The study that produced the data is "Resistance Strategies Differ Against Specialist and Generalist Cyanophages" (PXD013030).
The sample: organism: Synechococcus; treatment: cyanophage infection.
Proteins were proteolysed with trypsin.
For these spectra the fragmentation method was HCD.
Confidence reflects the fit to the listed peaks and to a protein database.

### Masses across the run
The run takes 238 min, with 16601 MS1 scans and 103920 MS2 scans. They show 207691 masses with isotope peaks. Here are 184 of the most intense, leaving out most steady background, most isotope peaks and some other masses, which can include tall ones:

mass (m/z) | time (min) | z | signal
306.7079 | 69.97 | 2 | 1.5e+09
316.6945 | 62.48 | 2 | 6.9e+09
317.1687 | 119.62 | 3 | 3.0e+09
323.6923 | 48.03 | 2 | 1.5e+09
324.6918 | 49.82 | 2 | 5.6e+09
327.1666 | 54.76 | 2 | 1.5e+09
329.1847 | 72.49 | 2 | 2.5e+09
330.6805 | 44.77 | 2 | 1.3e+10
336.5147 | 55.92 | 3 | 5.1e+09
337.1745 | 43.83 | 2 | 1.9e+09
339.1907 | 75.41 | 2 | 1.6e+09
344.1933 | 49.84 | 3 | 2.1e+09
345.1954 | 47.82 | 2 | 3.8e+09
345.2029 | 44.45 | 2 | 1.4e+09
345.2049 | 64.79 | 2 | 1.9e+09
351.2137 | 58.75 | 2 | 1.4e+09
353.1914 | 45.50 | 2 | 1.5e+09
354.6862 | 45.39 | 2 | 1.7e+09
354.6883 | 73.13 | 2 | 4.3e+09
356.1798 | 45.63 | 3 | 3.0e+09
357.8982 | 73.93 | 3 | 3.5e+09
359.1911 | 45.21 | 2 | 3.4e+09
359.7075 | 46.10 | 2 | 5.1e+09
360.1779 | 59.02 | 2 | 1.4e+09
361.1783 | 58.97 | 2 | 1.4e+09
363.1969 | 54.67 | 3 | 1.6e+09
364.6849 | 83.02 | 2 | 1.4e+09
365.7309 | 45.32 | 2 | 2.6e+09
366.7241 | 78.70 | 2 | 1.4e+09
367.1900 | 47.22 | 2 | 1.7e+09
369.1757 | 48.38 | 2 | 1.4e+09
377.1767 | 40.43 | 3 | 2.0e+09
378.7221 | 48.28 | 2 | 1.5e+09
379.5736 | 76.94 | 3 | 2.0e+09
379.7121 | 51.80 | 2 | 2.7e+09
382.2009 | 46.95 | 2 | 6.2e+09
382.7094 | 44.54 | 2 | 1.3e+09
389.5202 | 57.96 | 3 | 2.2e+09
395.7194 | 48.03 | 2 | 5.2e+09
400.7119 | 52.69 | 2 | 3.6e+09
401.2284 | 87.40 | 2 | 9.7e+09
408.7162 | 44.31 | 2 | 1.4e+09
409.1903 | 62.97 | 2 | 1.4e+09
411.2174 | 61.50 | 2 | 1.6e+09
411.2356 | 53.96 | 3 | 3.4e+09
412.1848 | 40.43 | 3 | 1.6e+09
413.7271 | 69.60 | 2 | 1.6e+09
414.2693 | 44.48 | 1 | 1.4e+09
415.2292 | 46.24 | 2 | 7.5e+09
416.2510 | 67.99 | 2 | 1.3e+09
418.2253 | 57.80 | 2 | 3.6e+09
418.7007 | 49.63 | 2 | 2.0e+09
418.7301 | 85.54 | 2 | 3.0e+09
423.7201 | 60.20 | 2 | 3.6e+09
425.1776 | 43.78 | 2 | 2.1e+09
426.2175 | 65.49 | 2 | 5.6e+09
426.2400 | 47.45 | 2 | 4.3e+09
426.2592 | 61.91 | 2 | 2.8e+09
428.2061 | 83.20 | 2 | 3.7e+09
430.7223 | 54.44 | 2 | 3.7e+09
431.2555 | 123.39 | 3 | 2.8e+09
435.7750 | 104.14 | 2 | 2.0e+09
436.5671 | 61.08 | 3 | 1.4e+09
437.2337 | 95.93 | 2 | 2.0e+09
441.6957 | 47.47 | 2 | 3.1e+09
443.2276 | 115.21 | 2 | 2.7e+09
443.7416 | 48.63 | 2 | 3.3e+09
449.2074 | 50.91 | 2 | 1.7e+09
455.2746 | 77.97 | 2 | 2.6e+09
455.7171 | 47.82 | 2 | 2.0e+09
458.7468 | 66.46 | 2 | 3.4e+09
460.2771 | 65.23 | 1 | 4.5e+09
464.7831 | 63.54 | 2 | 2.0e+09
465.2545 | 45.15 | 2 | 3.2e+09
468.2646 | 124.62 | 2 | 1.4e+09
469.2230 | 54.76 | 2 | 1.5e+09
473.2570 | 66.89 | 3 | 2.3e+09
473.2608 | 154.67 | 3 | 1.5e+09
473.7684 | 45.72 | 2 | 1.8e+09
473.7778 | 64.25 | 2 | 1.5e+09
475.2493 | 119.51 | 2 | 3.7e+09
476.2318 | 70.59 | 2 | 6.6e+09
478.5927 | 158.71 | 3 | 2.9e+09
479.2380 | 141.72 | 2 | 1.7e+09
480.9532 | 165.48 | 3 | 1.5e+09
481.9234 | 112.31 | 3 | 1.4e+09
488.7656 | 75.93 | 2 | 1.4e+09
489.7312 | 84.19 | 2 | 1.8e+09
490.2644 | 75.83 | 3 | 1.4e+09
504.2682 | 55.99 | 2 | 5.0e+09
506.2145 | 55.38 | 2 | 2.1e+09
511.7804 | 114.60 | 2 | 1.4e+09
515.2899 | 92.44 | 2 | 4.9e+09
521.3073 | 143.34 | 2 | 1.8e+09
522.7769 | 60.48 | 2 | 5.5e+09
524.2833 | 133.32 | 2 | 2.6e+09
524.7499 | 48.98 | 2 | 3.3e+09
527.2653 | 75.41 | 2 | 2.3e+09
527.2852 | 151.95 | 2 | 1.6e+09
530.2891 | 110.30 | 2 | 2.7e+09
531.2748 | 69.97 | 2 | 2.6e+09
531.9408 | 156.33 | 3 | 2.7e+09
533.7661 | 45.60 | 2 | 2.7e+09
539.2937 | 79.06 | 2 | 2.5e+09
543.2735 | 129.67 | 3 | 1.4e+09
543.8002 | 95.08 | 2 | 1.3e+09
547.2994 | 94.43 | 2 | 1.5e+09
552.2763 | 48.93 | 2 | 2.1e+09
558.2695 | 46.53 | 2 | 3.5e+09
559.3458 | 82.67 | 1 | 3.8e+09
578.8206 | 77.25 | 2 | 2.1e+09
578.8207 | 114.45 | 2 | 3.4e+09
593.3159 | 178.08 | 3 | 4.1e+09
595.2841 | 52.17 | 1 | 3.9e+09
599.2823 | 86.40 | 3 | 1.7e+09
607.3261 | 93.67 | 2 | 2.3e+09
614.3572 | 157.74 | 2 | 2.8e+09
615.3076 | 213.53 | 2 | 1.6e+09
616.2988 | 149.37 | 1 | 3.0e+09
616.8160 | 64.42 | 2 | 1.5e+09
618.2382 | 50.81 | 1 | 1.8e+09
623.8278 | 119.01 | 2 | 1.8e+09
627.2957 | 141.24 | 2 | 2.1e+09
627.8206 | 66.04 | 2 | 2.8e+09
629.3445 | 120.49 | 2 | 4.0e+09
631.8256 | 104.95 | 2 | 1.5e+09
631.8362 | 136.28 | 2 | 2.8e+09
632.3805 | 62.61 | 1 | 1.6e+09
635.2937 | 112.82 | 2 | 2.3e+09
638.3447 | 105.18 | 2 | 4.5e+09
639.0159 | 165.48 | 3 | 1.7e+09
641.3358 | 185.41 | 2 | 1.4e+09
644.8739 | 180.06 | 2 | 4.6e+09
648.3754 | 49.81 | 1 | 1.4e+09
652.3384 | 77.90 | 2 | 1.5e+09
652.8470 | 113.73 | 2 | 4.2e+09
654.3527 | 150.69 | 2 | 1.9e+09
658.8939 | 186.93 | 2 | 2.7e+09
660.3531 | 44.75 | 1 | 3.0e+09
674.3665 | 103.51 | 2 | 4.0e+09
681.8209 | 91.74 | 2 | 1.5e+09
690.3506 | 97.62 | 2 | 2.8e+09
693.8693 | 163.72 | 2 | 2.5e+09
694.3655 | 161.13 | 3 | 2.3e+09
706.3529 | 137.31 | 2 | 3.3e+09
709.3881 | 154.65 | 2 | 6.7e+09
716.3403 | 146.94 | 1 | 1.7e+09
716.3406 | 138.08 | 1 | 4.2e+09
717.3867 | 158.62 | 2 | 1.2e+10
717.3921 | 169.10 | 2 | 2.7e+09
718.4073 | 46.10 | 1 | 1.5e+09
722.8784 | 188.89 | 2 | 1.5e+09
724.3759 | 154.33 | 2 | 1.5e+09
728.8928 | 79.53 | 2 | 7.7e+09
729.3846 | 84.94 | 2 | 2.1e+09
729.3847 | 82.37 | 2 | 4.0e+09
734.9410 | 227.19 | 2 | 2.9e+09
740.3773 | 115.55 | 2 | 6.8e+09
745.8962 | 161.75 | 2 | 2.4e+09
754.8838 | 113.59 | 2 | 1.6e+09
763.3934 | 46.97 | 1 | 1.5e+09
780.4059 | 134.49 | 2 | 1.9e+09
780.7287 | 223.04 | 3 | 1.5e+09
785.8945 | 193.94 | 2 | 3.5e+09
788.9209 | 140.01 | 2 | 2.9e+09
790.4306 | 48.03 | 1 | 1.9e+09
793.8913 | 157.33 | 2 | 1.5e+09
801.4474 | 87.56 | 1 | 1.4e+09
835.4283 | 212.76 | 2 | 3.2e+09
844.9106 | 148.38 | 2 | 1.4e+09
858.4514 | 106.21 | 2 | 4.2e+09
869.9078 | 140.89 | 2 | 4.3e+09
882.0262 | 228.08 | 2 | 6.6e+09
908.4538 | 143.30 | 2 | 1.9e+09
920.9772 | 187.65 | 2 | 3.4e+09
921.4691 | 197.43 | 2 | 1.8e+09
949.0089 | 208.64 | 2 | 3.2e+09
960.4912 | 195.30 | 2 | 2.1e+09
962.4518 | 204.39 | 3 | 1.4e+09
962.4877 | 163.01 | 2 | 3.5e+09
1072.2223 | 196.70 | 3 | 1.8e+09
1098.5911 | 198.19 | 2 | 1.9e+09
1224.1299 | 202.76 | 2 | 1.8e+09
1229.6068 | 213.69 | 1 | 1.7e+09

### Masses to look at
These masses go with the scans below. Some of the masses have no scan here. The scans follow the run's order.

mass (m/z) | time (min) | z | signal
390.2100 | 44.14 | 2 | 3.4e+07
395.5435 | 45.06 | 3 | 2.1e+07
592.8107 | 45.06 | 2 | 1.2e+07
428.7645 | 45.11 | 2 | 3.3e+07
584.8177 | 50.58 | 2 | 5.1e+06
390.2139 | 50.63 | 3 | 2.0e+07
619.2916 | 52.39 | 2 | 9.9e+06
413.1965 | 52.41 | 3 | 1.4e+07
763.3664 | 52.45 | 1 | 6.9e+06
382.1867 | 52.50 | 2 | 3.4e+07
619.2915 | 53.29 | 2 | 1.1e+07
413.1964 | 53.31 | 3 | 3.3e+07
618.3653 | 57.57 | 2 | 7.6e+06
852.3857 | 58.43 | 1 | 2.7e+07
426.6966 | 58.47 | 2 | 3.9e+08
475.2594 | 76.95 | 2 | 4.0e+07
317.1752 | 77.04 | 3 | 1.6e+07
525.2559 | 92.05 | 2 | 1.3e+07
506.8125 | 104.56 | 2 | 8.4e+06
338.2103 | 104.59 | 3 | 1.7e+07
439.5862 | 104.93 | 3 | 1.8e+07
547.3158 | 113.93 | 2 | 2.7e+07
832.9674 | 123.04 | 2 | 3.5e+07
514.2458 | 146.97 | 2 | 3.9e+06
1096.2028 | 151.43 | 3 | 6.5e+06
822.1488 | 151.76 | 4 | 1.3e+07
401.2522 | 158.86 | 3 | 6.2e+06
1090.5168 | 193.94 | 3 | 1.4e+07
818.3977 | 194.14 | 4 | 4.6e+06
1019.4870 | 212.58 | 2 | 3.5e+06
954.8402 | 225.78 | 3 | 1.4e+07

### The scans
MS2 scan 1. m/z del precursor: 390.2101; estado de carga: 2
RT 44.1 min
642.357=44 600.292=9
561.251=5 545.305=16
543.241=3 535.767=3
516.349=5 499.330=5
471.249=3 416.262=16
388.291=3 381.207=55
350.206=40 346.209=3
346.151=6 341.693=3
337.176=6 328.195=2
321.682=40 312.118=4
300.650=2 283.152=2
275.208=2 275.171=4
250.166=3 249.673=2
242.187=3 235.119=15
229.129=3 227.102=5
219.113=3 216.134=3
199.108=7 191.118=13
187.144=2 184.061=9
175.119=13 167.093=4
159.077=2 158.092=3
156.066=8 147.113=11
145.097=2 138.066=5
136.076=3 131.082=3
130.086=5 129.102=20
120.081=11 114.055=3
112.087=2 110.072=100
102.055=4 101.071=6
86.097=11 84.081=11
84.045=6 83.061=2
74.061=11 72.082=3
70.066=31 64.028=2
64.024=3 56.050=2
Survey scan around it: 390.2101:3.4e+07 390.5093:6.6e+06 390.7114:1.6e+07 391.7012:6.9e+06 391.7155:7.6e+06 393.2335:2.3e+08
Call: HPEAVAR, probability 0.90
Peak identities: imm. P at 70.07, imm. V at 72.08, imm. E-H2O at 84.05, imm. E at 102.06, imm. H at 110.07, imm. R-NH3 at 112.09, y1-NH3 at 158.09, y1 at 175.12, internal-PE-CO at 199.11, internal-PE at 227.10, y2-NH3 at 229.13, b2 at 235.12, y6^2 at 321.68, y3-NH3 at 328.20, b3-H2O at 346.15, p-H2O^2 at 381.21, y4 at 416.26, y5 at 545.31, y6 at 642.36

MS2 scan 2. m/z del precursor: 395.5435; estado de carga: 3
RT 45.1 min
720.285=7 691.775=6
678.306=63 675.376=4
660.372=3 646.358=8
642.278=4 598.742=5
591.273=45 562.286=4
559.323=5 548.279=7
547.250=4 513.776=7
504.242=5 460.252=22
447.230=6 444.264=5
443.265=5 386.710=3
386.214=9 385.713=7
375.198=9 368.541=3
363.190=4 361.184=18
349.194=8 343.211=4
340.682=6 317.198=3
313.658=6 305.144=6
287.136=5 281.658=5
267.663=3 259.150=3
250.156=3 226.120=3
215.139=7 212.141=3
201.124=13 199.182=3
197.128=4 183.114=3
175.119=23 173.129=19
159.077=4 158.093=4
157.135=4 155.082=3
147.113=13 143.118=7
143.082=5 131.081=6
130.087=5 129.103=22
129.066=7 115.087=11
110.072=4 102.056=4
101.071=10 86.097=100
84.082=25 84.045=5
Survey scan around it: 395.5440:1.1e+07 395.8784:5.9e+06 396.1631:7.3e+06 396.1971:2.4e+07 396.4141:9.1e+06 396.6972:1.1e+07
Call: KVHNM[Oxidation]VVGER, probability 0.90
Peak identities: imm. E-H2O at 84.05, imm. K-NH3 at 84.08, imm. E at 102.06, imm. H at 110.07, y1-NH3 at 158.09, y1 at 175.12, y2-NH3 at 287.14, b5-NH3^2 at 305.14, b5^2 at 313.66, y3 at 361.18, b6^2 at 363.19, y4 at 460.25, y5 at 559.32

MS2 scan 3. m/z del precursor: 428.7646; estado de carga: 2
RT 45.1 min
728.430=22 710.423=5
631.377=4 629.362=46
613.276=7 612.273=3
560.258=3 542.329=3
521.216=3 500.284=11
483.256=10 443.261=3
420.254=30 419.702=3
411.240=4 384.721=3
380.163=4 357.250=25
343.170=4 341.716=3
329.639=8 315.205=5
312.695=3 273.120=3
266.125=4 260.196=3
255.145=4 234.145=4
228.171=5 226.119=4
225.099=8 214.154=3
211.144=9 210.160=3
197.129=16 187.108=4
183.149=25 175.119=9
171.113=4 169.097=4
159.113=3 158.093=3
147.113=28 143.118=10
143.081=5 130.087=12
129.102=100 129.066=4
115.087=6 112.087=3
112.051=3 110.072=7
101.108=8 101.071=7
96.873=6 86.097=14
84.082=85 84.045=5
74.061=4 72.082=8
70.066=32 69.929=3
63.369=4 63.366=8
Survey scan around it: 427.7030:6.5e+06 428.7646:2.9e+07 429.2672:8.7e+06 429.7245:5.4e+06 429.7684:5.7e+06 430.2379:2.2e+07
Call: KVSGQPIK, probability 0.90
Peak identities: imm. P at 70.07, imm. V at 72.08, imm. Q-NH3 at 84.05, imm. K-NH3 at 84.08, imm. L/I at 86.10, imm. Q at 101.07, a1 at 101.11, y1-H2O at 129.10, y1-NH3 at 130.09, y1 at 147.11, internal-VS-CO at 159.11, internal-VS-H2O at 169.10, internal-VS at 187.11, b2-H2O at 210.16, b2-NH3 at 211.14, internal-QP at 226.12, b2 at 228.17, y2 at 260.20, internal-SGQ at 273.12, b3 at 315.21, y3 at 357.25, p-NH3^2 at 420.25, b5-NH3 at 483.26, b5 at 500.28, y5 at 542.33, y6 at 629.36, b7 at 710.42, y7 at 728.43

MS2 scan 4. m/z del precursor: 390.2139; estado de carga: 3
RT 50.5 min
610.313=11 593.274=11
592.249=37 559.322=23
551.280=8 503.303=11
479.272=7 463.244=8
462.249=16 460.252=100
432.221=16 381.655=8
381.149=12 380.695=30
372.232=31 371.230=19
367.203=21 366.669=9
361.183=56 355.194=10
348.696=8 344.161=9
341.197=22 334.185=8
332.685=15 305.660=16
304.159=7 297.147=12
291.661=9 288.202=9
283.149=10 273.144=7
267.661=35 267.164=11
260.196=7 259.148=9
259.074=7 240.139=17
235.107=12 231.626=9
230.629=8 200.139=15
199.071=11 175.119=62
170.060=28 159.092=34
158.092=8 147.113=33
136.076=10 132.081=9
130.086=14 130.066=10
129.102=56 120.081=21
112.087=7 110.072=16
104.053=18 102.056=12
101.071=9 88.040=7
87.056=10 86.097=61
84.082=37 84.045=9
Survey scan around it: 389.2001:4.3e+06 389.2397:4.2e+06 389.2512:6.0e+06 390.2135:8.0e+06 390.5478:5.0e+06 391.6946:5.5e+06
Against scan 2, this peptide measures about 15.99 Da lighter. The peaks in common include scan 2's y1, y3, y4 and y5. Shifted by that mass, divided by the ion's charge: that scan's b5^2 to 305.66, b6^2 to 355.19.
Call: KVHNMVVGER, probability 0.99
Peak identities: imm. E-H2O at 84.05, imm. K-NH3 at 84.08, imm. N at 87.06, imm. E at 102.06, imm. M at 104.05, imm. H at 110.07, imm. R-NH3 at 112.09, y1-NH3 at 158.09, y1 at 175.12, y4^2 at 230.63, b4-NH3^2 at 231.63, b4^2 at 240.14, b5-NH3^2 at 297.15, y2 at 304.16, b5^2 at 305.66, y3-NH3 at 344.16, b6^2 at 355.19, y3 at 361.18, y4 at 460.25, b4-NH3 at 462.25, b4 at 479.27, y5 at 559.32, b5 at 610.31

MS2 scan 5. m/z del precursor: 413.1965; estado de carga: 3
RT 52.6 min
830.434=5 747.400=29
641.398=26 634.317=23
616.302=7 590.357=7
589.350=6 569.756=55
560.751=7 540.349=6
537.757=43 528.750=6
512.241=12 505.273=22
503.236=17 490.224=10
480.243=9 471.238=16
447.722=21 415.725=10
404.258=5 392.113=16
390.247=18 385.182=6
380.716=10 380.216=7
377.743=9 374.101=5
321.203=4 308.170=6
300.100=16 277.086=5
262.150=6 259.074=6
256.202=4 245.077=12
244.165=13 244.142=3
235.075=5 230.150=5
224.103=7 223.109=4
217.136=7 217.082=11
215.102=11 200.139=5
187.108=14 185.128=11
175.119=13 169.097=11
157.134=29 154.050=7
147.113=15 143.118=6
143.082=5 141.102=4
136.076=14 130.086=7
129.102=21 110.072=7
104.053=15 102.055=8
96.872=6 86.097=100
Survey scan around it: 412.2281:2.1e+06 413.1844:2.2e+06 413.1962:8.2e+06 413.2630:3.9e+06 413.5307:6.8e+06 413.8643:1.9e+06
Call: VDEM[Oxidation]LEDSRK, probability 0.99
Peak identities: imm. L/I at 86.10, imm. E at 102.06, imm. M at 104.05, y1-H2O at 129.10, y1-NH3 at 130.09, y1 at 147.11, a2 at 187.11, b2 at 215.10, internal-DE-CO at 217.08, internal-SR at 244.14, internal-DE at 245.08, internal-EM[Oxidation]-H2O at 259.07, internal-EM[Oxidation] at 277.09, internal-DEM[Oxidation]-H2O at 374.10, y3 at 390.25, internal-DEM[Oxidation] at 392.11, y7-CH4SO^2 at 415.73, y7^2 at 447.72, y8-CH4SO^2 at 480.24, y8-H2O^2 at 503.24, y4 at 505.27, y8^2 at 512.24, y9-CH4SO^2 at 537.76, y9-H2O^2 at 560.75, y9^2 at 569.76, y5-H2O at 616.30, y5 at 634.32, y6 at 747.40, y7-CH4SO at 830.43

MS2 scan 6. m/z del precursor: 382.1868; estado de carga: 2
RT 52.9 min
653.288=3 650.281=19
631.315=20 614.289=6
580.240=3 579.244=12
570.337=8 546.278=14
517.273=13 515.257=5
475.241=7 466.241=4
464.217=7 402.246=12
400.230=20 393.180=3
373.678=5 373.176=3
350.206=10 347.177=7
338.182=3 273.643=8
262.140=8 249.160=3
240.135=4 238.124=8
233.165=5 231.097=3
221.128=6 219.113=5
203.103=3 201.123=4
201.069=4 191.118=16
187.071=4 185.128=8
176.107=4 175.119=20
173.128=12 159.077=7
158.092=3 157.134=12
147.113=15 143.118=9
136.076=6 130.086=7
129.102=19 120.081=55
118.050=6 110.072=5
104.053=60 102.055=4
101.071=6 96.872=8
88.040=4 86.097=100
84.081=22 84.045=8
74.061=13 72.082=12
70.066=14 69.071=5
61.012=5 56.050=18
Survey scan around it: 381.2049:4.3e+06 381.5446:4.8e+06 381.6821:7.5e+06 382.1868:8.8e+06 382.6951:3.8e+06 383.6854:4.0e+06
Call: IADAMDK, probability 0.95
Peak identities: imm. K-NH3 at 84.08, imm. L/I at 86.10, imm. D at 88.04, imm. M at 104.05, y1-H2O at 129.10, y1-NH3 at 130.09, y1 at 147.11, a2 at 157.13, b2 at 185.13, y2 at 262.14, y3 at 393.18, y4 at 464.22, y5 at 579.24, y6 at 650.28

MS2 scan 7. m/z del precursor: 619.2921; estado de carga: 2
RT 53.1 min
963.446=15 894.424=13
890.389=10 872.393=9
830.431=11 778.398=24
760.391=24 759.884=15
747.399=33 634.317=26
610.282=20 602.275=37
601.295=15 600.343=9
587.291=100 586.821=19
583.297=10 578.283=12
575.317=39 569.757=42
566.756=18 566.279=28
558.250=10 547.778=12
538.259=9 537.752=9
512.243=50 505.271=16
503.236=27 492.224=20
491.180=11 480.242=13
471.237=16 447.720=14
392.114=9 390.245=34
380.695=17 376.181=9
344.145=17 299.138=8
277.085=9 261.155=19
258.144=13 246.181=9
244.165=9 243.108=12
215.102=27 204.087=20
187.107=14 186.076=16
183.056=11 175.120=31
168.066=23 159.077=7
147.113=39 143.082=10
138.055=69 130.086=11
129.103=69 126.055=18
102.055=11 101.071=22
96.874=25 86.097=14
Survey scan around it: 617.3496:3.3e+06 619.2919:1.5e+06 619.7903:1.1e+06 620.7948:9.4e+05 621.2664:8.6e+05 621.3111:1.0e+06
The same neutral mass as scan 5, at another charge. Shared peaks include that scan's y1, y3, y4, y5, y6, y7^2, y8^2 and y9^2.
Call: VDEM[Oxidation]LEDSRK, probability 0.99
Peak identities: imm. L/I at 86.10, imm. E at 102.06, y1-H2O at 129.10, y1-NH3 at 130.09, y1 at 147.11, a2 at 187.11, b2 at 215.10, b3 at 344.15, y3 at 390.25, internal-DEM[Oxidation] at 392.11, y7^2 at 447.72, y8-CH4SO^2 at 480.24, b4 at 491.18, y8-H2O^2 at 503.24, y4 at 505.27, y8^2 at 512.24, y9-CH4SO^2 at 537.75, y9^2 at 569.76, p-CH4SO^2 at 587.29, p-H2O^2 at 610.28, y5 at 634.32, y6 at 747.40, y7-CH4SO at 830.43, y7 at 894.42

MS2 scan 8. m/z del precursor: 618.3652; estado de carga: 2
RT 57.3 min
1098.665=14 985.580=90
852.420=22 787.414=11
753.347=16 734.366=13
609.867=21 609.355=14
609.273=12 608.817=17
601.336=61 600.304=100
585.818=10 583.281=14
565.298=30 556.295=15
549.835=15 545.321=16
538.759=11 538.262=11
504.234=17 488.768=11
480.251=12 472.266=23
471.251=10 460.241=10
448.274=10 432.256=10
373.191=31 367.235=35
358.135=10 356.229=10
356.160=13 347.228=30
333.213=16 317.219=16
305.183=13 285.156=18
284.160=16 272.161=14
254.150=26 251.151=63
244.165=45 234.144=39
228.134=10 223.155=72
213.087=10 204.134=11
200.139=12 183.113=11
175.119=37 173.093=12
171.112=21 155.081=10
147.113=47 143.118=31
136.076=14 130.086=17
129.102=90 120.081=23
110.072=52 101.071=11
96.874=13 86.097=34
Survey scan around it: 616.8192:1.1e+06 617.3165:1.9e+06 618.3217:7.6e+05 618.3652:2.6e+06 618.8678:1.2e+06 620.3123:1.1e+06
Call: HITVRPGNTLK, probability 0.90
Peak identities: imm. L/I at 86.10, imm. H at 110.07, y1-H2O at 129.10, y1-NH3 at 130.09, y1 at 147.11, a2 at 223.16, b2 at 251.15, b9^2 at 488.77, y10^2 at 549.84, p-H2O^2 at 609.36, y9 at 985.58, y10 at 1098.67

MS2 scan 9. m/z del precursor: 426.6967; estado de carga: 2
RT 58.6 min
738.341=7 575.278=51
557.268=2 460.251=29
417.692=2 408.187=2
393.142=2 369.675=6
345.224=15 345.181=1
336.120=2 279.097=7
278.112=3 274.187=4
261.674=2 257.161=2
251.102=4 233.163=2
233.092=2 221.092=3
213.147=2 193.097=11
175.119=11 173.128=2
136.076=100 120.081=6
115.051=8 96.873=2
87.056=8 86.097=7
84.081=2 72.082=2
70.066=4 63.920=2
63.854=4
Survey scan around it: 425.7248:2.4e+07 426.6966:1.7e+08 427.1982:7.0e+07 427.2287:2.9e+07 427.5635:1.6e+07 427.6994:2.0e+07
Call: GGYDDAVR, probability 0.99
Peak identities: imm. V at 72.08, a2 at 87.06, b2 at 115.05, imm. Y at 136.08, y1 at 175.12, internal-GY-CO at 193.10, internal-GY at 221.09, internal-YD-CO at 251.10, y2-NH3 at 257.16, y2 at 274.19, b3 at 278.11, internal-YD at 279.10, internal-GYD at 336.12, y3 at 345.22, y6^2 at 369.68, b4 at 393.14, p-H2O^2 at 417.69, y4 at 460.25, y5-H2O at 557.27, y5 at 575.28, y6 at 738.34

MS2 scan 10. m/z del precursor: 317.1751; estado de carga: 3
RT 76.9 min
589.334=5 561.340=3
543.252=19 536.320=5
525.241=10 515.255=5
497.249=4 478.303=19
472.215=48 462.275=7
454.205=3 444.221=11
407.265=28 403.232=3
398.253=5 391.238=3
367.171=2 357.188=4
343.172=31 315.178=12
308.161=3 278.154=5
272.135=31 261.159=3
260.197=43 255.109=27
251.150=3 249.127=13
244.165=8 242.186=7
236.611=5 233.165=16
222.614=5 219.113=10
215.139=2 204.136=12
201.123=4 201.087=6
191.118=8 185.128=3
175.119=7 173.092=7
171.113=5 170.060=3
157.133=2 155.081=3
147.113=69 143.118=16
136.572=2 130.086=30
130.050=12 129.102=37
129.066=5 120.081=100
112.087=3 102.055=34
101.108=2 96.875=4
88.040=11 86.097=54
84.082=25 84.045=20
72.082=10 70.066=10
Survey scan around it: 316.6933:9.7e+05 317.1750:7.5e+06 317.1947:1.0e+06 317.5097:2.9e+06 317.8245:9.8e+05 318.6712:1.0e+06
Call: DRAEAFLK, probability 0.99
Peak identities: imm. E-H2O at 84.05, imm. K-NH3 at 84.08, imm. L/I at 86.10, a1 at 88.04, imm. K at 101.11, imm. E at 102.06, imm. R-NH3 at 112.09, imm. F at 120.08, y1-H2O at 129.10, y1-NH3 at 130.09, b2^2 at 136.57, y1 at 147.11, internal-AE-CO at 173.09, internal-AF-CO at 191.12, internal-AE at 201.09, y3^2 at 204.14, internal-AF at 219.11, internal-FL-CO at 233.17, b4^2 at 236.61, y2-H2O at 242.19, b2-NH3 at 255.11, y2 at 260.20, internal-FL at 261.16, b2 at 272.14, a3 at 315.18, b3 at 343.17, internal-RAE at 357.19, y3 at 407.27, a4 at 444.22, b4-H2O at 454.21, b4 at 472.22, y4 at 478.30, a5 at 515.26, b5-H2O at 525.24, b5 at 543.25, y5-H2O at 589.33

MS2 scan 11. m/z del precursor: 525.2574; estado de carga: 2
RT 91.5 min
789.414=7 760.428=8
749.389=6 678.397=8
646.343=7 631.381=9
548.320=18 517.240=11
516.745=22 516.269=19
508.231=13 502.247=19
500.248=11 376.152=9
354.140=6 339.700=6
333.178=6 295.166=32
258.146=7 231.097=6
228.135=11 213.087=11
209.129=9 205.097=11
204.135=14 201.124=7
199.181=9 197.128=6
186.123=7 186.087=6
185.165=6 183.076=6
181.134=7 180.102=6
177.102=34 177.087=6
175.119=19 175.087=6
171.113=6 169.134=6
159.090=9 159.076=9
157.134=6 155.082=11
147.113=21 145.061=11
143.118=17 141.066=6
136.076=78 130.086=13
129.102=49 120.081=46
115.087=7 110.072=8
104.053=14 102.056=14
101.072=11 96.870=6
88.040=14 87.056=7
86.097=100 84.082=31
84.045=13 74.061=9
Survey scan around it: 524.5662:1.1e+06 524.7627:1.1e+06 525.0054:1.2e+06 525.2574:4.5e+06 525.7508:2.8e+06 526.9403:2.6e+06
Call: SGAWLEEQK at M+2, probability 0.35 or something else, probability 0.65
Peak identities: imm. E-H2O at 84.05, imm. K-NH3 at 84.08, imm. L/I at 86.10, imm. Q at 101.07, imm. E at 102.06, y1-H2O at 129.10, y1-NH3 at 130.09, b2 at 145.06, y1 at 147.11, imm. W at 159.09, y2-NH3 at 258.15, y5 at 646.34

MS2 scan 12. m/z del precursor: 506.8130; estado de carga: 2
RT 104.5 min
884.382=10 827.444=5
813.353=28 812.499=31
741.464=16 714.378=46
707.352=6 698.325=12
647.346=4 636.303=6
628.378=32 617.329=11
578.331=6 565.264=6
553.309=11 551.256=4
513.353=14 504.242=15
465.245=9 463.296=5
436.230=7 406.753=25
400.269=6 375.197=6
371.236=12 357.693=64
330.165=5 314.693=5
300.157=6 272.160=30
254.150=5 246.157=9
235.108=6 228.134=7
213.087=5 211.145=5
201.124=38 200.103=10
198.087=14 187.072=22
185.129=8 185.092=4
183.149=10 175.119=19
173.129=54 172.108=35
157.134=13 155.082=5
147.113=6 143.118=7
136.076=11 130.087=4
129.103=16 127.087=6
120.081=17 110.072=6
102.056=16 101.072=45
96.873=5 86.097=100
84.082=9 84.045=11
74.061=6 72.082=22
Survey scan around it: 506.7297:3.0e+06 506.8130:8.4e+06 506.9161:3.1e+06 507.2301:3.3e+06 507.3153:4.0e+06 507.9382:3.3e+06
Call: SLAIDLKPR, probability 0.99
Peak identities: imm. K-NH3 at 84.08, imm. L/I at 86.10, a2 at 173.13, y1 at 175.12, b2 at 201.12, b3-H2O at 254.15, b3 at 272.16, internal-AID at 300.16, y5^2 at 314.69, y3 at 400.27, y7^2 at 406.75, y8^2 at 463.30, y4 at 513.35, y5 at 628.38, y7 at 812.50

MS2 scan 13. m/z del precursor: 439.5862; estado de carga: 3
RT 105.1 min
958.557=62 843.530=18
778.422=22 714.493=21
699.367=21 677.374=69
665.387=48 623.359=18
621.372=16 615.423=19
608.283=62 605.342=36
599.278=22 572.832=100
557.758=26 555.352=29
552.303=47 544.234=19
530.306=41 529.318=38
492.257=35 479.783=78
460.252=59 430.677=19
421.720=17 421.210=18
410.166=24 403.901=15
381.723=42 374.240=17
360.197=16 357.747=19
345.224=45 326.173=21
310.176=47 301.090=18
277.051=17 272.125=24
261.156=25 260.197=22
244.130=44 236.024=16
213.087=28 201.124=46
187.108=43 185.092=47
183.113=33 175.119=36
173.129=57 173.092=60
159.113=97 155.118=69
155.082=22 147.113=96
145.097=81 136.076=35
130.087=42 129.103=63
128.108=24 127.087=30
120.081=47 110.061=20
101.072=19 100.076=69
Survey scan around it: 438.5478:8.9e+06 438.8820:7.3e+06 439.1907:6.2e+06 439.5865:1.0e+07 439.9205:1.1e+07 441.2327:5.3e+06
Call: ATSVDEVK[Carbamidomethyl]AVIK, probability 0.70 or something else, probability 0.30
Peak identities: y1-H2O at 129.10, y1-NH3 at 130.09, a2 at 145.10, y1 at 147.11, b2-H2O at 155.08, b2 at 173.09, y2 at 260.20, y6^2 at 357.75, y8^2 at 479.78, y9^2 at 529.32, y10^2 at 572.83, y5 at 615.42, y11^2 at 623.36, y6 at 714.49, y7 at 843.53, y8 at 958.56

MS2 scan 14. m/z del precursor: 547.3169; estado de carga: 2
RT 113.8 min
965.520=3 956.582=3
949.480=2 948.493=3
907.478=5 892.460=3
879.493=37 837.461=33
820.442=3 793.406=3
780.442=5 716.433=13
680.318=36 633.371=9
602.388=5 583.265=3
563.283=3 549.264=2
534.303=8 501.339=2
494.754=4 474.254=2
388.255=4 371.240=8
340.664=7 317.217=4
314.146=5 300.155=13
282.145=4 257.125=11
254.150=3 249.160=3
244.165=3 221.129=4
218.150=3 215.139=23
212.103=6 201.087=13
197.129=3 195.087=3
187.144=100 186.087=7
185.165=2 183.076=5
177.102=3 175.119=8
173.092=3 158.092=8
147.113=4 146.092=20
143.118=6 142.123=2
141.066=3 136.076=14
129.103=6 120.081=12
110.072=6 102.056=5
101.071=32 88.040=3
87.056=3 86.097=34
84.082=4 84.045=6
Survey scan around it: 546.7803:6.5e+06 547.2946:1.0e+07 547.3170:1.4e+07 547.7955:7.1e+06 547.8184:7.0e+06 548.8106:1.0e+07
Call: TIYNTLAVAK, probability 0.99
Peak identities: imm. K-NH3 at 84.08, imm. L/I at 86.10, imm. N at 87.06, y1-H2O at 129.10, imm. Y at 136.08, y1 at 147.11, a2 at 187.14, b2-H2O at 197.13, b2 at 215.14, y2 at 218.15, y3 at 317.22, y4 at 388.26, y5 at 501.34, y6 at 602.39, y7 at 716.43, y8 at 879.49

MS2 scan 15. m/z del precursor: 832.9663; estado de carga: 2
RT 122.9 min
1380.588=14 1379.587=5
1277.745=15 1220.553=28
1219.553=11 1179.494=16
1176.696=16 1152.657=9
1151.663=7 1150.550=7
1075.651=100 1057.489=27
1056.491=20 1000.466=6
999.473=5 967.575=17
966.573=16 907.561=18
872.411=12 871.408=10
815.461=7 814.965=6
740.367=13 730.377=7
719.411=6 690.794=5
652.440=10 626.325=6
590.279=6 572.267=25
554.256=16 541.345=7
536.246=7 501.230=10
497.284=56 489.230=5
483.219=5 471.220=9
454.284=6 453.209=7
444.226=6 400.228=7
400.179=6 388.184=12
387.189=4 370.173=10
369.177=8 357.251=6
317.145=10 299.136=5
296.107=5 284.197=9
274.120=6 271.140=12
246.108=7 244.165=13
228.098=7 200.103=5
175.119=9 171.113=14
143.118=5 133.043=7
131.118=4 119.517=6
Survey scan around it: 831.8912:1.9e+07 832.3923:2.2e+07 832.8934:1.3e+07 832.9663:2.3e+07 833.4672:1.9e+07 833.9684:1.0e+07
Call: SSAAATTPAPSAPVVLPK, probability 0.99
Peak identities: b3-H2O at 228.10, y2 at 244.17, b3 at 246.11, b4-H2O at 299.14, b4 at 317.15, y3 at 357.25, b5-H2O at 370.17, b5 at 388.18, y9^2 at 454.28, b6-H2O at 471.22, b6 at 489.23, b7-H2O at 572.27, b7 at 590.28, y6 at 652.44, y9 at 907.56, y11 at 1075.65, y12 at 1176.70, y13 at 1277.75

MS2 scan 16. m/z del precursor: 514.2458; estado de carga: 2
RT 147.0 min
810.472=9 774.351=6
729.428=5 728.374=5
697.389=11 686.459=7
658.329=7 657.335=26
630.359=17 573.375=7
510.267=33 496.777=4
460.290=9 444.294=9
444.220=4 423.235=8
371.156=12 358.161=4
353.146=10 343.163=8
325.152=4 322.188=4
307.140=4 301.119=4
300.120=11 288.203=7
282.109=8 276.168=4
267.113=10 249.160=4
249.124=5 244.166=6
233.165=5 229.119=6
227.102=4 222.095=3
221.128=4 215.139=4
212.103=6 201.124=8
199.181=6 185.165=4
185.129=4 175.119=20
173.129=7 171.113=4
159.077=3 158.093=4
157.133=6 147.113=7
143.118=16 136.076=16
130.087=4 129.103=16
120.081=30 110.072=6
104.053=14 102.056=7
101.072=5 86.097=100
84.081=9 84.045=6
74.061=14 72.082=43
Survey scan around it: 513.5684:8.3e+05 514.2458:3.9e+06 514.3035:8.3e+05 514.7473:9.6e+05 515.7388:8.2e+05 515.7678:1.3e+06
Call: [Gln->pyro-Glu]-QSTAFSFTR, probability 0.99
Peak identities: imm. T at 74.06, a1 at 84.05, imm. Q at 101.07, imm. F at 120.08, y1-NH3 at 158.09, y1 at 175.12, y2 at 276.17, b3-H2O at 282.11, b3 at 300.12, a4 at 343.16, b4-H2O at 353.15, b4 at 371.16, y3 at 423.24, y4 at 510.27, y5 at 657.34, y6 at 728.37

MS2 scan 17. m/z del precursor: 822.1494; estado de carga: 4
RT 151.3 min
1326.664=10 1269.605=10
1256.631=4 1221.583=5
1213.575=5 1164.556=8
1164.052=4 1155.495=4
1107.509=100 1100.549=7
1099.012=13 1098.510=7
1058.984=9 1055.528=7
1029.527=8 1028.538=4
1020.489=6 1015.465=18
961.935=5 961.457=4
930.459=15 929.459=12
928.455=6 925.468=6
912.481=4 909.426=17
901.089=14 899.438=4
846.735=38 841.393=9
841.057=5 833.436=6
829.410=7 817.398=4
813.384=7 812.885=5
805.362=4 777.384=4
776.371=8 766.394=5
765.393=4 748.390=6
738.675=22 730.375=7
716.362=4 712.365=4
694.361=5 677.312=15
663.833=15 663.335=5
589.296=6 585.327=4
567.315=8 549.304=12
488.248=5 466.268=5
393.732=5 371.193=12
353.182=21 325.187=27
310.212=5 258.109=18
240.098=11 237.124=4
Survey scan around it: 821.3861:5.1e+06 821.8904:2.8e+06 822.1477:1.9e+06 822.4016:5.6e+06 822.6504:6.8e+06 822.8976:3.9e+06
Call: EQLLTYPNLPSPDC[Carbamidomethyl]PEGKDETDNVELRR, probability 0.90
Peak identities: b2-H2O at 240.10, b2 at 258.11, internal-PNL at 325.19, b3-H2O at 353.18, b3 at 371.19, y6^2 at 393.73, b4-H2O at 466.27, internal-YPNL at 488.25, b5-H2O at 567.32, b5 at 585.33, y17^3 at 677.31, y12^2 at 716.36, b6-H2O at 730.38, y19^3 at 738.68, b6 at 748.39, y20^3 at 776.37, y14^2 at 829.41, y22^3 at 846.74, y23^3 at 901.09, y15^2 at 909.43, y17^2 at 1015.47, b18^2 at 1020.49, y18^2 at 1058.98, y19-H2O^2 at 1098.51, y19-H2O^2+i at 1099.01, y19^2 at 1107.51, y20^2 at 1164.05, y20^2+i at 1164.56, y22^2 at 1269.61

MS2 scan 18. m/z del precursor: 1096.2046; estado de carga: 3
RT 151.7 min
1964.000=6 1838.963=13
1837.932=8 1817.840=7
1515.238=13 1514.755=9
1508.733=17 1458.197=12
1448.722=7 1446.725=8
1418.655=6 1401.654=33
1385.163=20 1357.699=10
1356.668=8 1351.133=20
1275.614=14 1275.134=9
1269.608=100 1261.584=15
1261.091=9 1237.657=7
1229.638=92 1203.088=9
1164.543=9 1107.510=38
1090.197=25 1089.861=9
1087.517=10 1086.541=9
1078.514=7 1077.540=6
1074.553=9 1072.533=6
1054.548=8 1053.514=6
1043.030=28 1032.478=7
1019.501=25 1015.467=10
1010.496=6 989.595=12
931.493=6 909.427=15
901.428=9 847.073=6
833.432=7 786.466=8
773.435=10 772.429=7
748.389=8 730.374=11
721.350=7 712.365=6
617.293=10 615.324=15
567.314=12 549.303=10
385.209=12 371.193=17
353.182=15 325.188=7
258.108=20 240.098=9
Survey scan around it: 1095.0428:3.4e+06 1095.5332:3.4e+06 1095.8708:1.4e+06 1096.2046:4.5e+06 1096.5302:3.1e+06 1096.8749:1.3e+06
Call: EQLLTYPNLPSPDC[Carbamidomethyl]PEGKDETDNVELRR at M+1, probability 0.90
Peak identities: b2-H2O at 240.10, b2 at 258.11, internal-PNL at 325.19, b3-H2O at 353.18, b3 at 371.19, b5-H2O at 567.31, b6-H2O at 730.37, b6 at 748.39, y6 at 786.47, y15^2 at 909.43, y17^2 at 1015.47, p-H2O^3 at 1089.86, p-NH3^3 at 1090.20, y19^2 at 1107.51, y22-NH3^2 at 1261.09, y22-NH3^2+i at 1261.58, y22^2 at 1269.61, y23^2 at 1351.13, y24^2 at 1401.65, y25^2 at 1458.20, y15 at 1817.84

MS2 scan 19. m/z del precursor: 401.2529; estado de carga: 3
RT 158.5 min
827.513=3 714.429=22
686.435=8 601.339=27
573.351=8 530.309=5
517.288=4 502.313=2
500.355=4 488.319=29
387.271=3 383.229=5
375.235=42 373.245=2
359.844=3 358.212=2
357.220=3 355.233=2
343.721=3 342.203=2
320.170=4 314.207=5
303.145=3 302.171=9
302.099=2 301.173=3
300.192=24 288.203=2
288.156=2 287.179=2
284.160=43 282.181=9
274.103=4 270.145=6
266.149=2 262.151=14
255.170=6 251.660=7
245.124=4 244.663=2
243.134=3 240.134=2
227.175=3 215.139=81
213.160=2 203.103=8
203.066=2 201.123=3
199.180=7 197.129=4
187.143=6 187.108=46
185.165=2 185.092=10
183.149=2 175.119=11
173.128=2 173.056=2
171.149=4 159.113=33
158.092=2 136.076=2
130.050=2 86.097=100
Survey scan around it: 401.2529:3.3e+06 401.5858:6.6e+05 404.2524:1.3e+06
Call: YRPLALLLSR, probability 0.99
Peak identities: imm. L/I at 86.10, imm. Y at 136.08, y1-NH3 at 158.09, internal-LS-CO at 173.13, y1 at 175.12, internal-LL-CO at 199.18, internal-LS at 201.12, internal-LL at 227.18, y4^2 at 244.66, y2-NH3 at 245.12, y2 at 262.15, internal-PLA at 282.18, b5^2 at 301.17, b2-NH3 at 303.15, internal-LLS at 314.21, b2 at 320.17, y3-H2O at 357.22, y3-NH3 at 358.21, y3 at 375.24, y4 at 488.32, a4 at 502.31, b4 at 530.31, a6 at 686.44, b6 at 714.43, b7 at 827.51

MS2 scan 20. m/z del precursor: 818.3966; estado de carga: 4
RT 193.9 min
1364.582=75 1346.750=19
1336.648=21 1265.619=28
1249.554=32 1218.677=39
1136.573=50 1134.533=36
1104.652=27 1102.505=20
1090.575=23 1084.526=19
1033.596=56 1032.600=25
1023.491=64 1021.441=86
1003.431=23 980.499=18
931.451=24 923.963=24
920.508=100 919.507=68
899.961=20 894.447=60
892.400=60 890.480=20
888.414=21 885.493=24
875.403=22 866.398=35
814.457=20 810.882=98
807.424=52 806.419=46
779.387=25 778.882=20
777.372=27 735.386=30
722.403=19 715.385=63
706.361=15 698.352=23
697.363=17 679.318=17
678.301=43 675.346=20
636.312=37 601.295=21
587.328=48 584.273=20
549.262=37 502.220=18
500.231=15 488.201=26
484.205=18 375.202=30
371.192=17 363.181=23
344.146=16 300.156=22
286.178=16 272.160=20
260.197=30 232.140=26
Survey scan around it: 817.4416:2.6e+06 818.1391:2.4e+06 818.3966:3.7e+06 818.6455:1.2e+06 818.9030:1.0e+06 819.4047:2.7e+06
Call: VDPETGEFAGVFSAIQPSDSDM[Oxidation]GGREVVDIK at M+2, probability 0.55 or something else, probability 0.45
Peak identities: y2 at 260.20, y15-CH4SO^2 at 778.88, y15-CH4SO^2+i at 779.39, y15^2 at 810.88, y16-NH3^2 at 866.40, y17^2 at 931.45, b10 at 1003.43, b11 at 1102.51, b12 at 1249.55

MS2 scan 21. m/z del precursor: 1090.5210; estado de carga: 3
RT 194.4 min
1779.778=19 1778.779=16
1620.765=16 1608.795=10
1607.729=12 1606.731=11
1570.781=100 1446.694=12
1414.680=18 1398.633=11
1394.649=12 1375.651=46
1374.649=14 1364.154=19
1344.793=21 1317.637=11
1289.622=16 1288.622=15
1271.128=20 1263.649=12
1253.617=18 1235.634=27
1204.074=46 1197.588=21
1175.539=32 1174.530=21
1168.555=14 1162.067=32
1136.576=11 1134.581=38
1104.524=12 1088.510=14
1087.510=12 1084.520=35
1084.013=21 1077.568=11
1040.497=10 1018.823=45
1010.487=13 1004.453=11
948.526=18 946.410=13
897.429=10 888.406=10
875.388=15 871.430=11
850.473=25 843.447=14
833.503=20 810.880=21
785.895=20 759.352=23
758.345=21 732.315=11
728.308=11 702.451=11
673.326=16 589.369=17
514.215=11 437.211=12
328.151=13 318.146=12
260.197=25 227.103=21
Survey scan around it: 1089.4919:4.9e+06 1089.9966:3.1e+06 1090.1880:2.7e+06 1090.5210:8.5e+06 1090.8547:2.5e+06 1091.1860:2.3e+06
Call: VDPETGEFAGVFSAIQPSDSDM[Oxidation]GGREVVDIK at M+1, probability 0.85 or something else, probability 0.15
Peak identities: y2 at 260.20, internal-PET at 328.15, internal-PETGE at 514.22, b7 at 728.31, y15^2 at 810.88, b8 at 875.39, b9 at 946.41, y19^2 at 1010.49, y29^3 at 1018.82, y20^2 at 1084.01, p-NH3^3 at 1084.52, y22^2 at 1162.07, y23^2 at 1197.59, y24^2 at 1271.13, y26^2 at 1364.15, y27^2 at 1414.68, y15 at 1620.77

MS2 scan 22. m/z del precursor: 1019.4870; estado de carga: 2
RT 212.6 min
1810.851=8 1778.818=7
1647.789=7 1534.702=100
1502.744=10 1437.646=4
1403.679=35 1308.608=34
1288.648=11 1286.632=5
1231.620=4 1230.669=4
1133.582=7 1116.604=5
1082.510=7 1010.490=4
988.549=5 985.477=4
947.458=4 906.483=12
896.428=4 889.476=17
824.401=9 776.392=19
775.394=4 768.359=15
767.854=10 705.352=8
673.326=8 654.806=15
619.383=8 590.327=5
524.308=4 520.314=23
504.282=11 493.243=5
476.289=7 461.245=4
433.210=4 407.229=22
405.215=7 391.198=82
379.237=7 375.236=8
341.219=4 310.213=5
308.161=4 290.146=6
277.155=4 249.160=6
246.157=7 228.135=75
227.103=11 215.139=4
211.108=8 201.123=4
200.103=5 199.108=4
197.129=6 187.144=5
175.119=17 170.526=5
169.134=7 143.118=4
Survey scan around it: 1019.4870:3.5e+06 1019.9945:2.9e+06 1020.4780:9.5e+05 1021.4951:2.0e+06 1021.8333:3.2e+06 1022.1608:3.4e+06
Call: VQYLPEPEWQFMDSIR, probability 0.90
Peak identities: y1 at 175.12, internal-PE-CO at 199.11, internal-SI at 201.12, b2-NH3 at 211.11, internal-PE at 227.10, b2 at 228.14, internal-YL-CO at 249.16, internal-YL at 277.16, y3 at 375.24, b3 at 391.20, internal-QYL at 405.22, a4 at 476.29, b4 at 504.28, y10^2 at 654.81, y12^2 at 767.85, y12^2+i at 768.36, y13^2 at 824.40, y7 at 896.43, p-H2O^2 at 1010.49, y8 at 1082.51, y10 at 1308.61, y11 at 1437.65, y12 at 1534.70, y13 at 1647.79, y14 at 1810.85

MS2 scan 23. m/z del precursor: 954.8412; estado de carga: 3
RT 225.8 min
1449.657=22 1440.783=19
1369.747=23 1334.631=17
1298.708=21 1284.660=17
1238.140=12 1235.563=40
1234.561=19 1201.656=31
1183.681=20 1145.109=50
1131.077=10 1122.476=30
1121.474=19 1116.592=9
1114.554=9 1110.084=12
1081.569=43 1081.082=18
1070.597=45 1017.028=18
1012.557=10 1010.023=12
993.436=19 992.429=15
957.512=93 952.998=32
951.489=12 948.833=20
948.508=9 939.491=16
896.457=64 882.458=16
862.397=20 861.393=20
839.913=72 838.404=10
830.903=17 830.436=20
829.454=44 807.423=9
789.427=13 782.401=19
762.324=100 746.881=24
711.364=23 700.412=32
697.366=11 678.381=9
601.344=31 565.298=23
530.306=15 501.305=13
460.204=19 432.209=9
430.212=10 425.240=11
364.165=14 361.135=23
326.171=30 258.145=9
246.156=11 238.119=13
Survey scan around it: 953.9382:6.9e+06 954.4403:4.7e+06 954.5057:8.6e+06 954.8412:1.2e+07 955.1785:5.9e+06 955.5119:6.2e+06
Call: SSGEVLGAHIYGLHAADLIQEVANAVAR at M+1, probability 0.99
Peak identities: y2 at 246.16, b4 at 361.14, a5 at 432.21, b5 at 460.20, y5 at 530.31, y6 at 601.34, y7 at 700.41, b14^2 at 711.36, b15^2 at 746.88, b16^2 at 782.40, y15^2 at 789.43, y8 at 829.45, b17-H2O^2 at 830.90, b9 at 838.40, b17^2 at 839.91, b18^2 at 896.46, p-H2O^3 at 948.51, p-NH3^3 at 948.83, b10 at 951.49, b19^2 at 953.00, y9 at 957.51, y19^2 at 1012.56, b20^2 at 1017.03, y10 at 1070.60, y20^2 at 1081.08, b11 at 1114.55, y21^2 at 1116.59, b22^2 at 1131.08, y22^2 at 1145.11, y11 at 1183.68, y23^2 at 1201.66, b13 at 1284.66, y12 at 1298.71, y13 at 1369.75, y14 at 1440.78

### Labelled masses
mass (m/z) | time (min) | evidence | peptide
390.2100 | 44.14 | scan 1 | HPEAVAR
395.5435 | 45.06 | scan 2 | KVHNM[Oxidation]VVGER
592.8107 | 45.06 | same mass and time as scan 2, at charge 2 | KVHNM[Oxidation]VVGER
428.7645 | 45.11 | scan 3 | KVSGQPIK
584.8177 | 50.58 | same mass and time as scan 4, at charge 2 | KVHNMVVGER
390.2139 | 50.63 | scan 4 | KVHNMVVGER
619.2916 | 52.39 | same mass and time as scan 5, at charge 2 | VDEM[Oxidation]LEDSRK
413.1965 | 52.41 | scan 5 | VDEM[Oxidation]LEDSRK
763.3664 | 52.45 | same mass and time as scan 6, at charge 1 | IADAMDK
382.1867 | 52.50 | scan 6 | IADAMDK
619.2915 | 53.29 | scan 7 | VDEM[Oxidation]LEDSRK
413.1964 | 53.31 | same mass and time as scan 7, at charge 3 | VDEM[Oxidation]LEDSRK
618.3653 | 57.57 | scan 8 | HITVRPGNTLK
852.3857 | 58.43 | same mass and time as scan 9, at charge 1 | GGYDDAVR
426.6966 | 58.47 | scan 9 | GGYDDAVR
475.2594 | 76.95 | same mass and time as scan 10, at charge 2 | DRAEAFLK
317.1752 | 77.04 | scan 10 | DRAEAFLK
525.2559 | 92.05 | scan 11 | SGAWLEEQK at M+2 (only a guess)
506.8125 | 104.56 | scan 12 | SLAIDLKPR
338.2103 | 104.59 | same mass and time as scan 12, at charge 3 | SLAIDLKPR
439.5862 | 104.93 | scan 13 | ATSVDEVK[Carbamidomethyl]AVIK (uncertain)
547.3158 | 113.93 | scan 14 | TIYNTLAVAK
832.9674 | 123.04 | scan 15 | SSAAATTPAPSAPVVLPK
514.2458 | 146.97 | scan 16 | [Gln->pyro-Glu]-QSTAFSFTR
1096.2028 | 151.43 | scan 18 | EQLLTYPNLPSPDC[Carbamidomethyl]PEGKDETDNVELRR at M+1
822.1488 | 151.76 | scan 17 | EQLLTYPNLPSPDC[Carbamidomethyl]PEGKDETDNVELRR
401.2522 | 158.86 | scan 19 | YRPLALLLSR
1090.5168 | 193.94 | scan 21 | VDPETGEFAGVFSAIQPSDSDM[Oxidation]GGREVVDIK at M+1
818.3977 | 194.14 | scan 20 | VDPETGEFAGVFSAIQPSDSDM[Oxidation]GGREVVDIK at M+2 (uncertain)
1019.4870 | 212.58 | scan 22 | VQYLPEPEWQFMDSIR
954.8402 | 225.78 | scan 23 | SSGEVLGAHIYGLHAADLIQEVANAVAR at M+1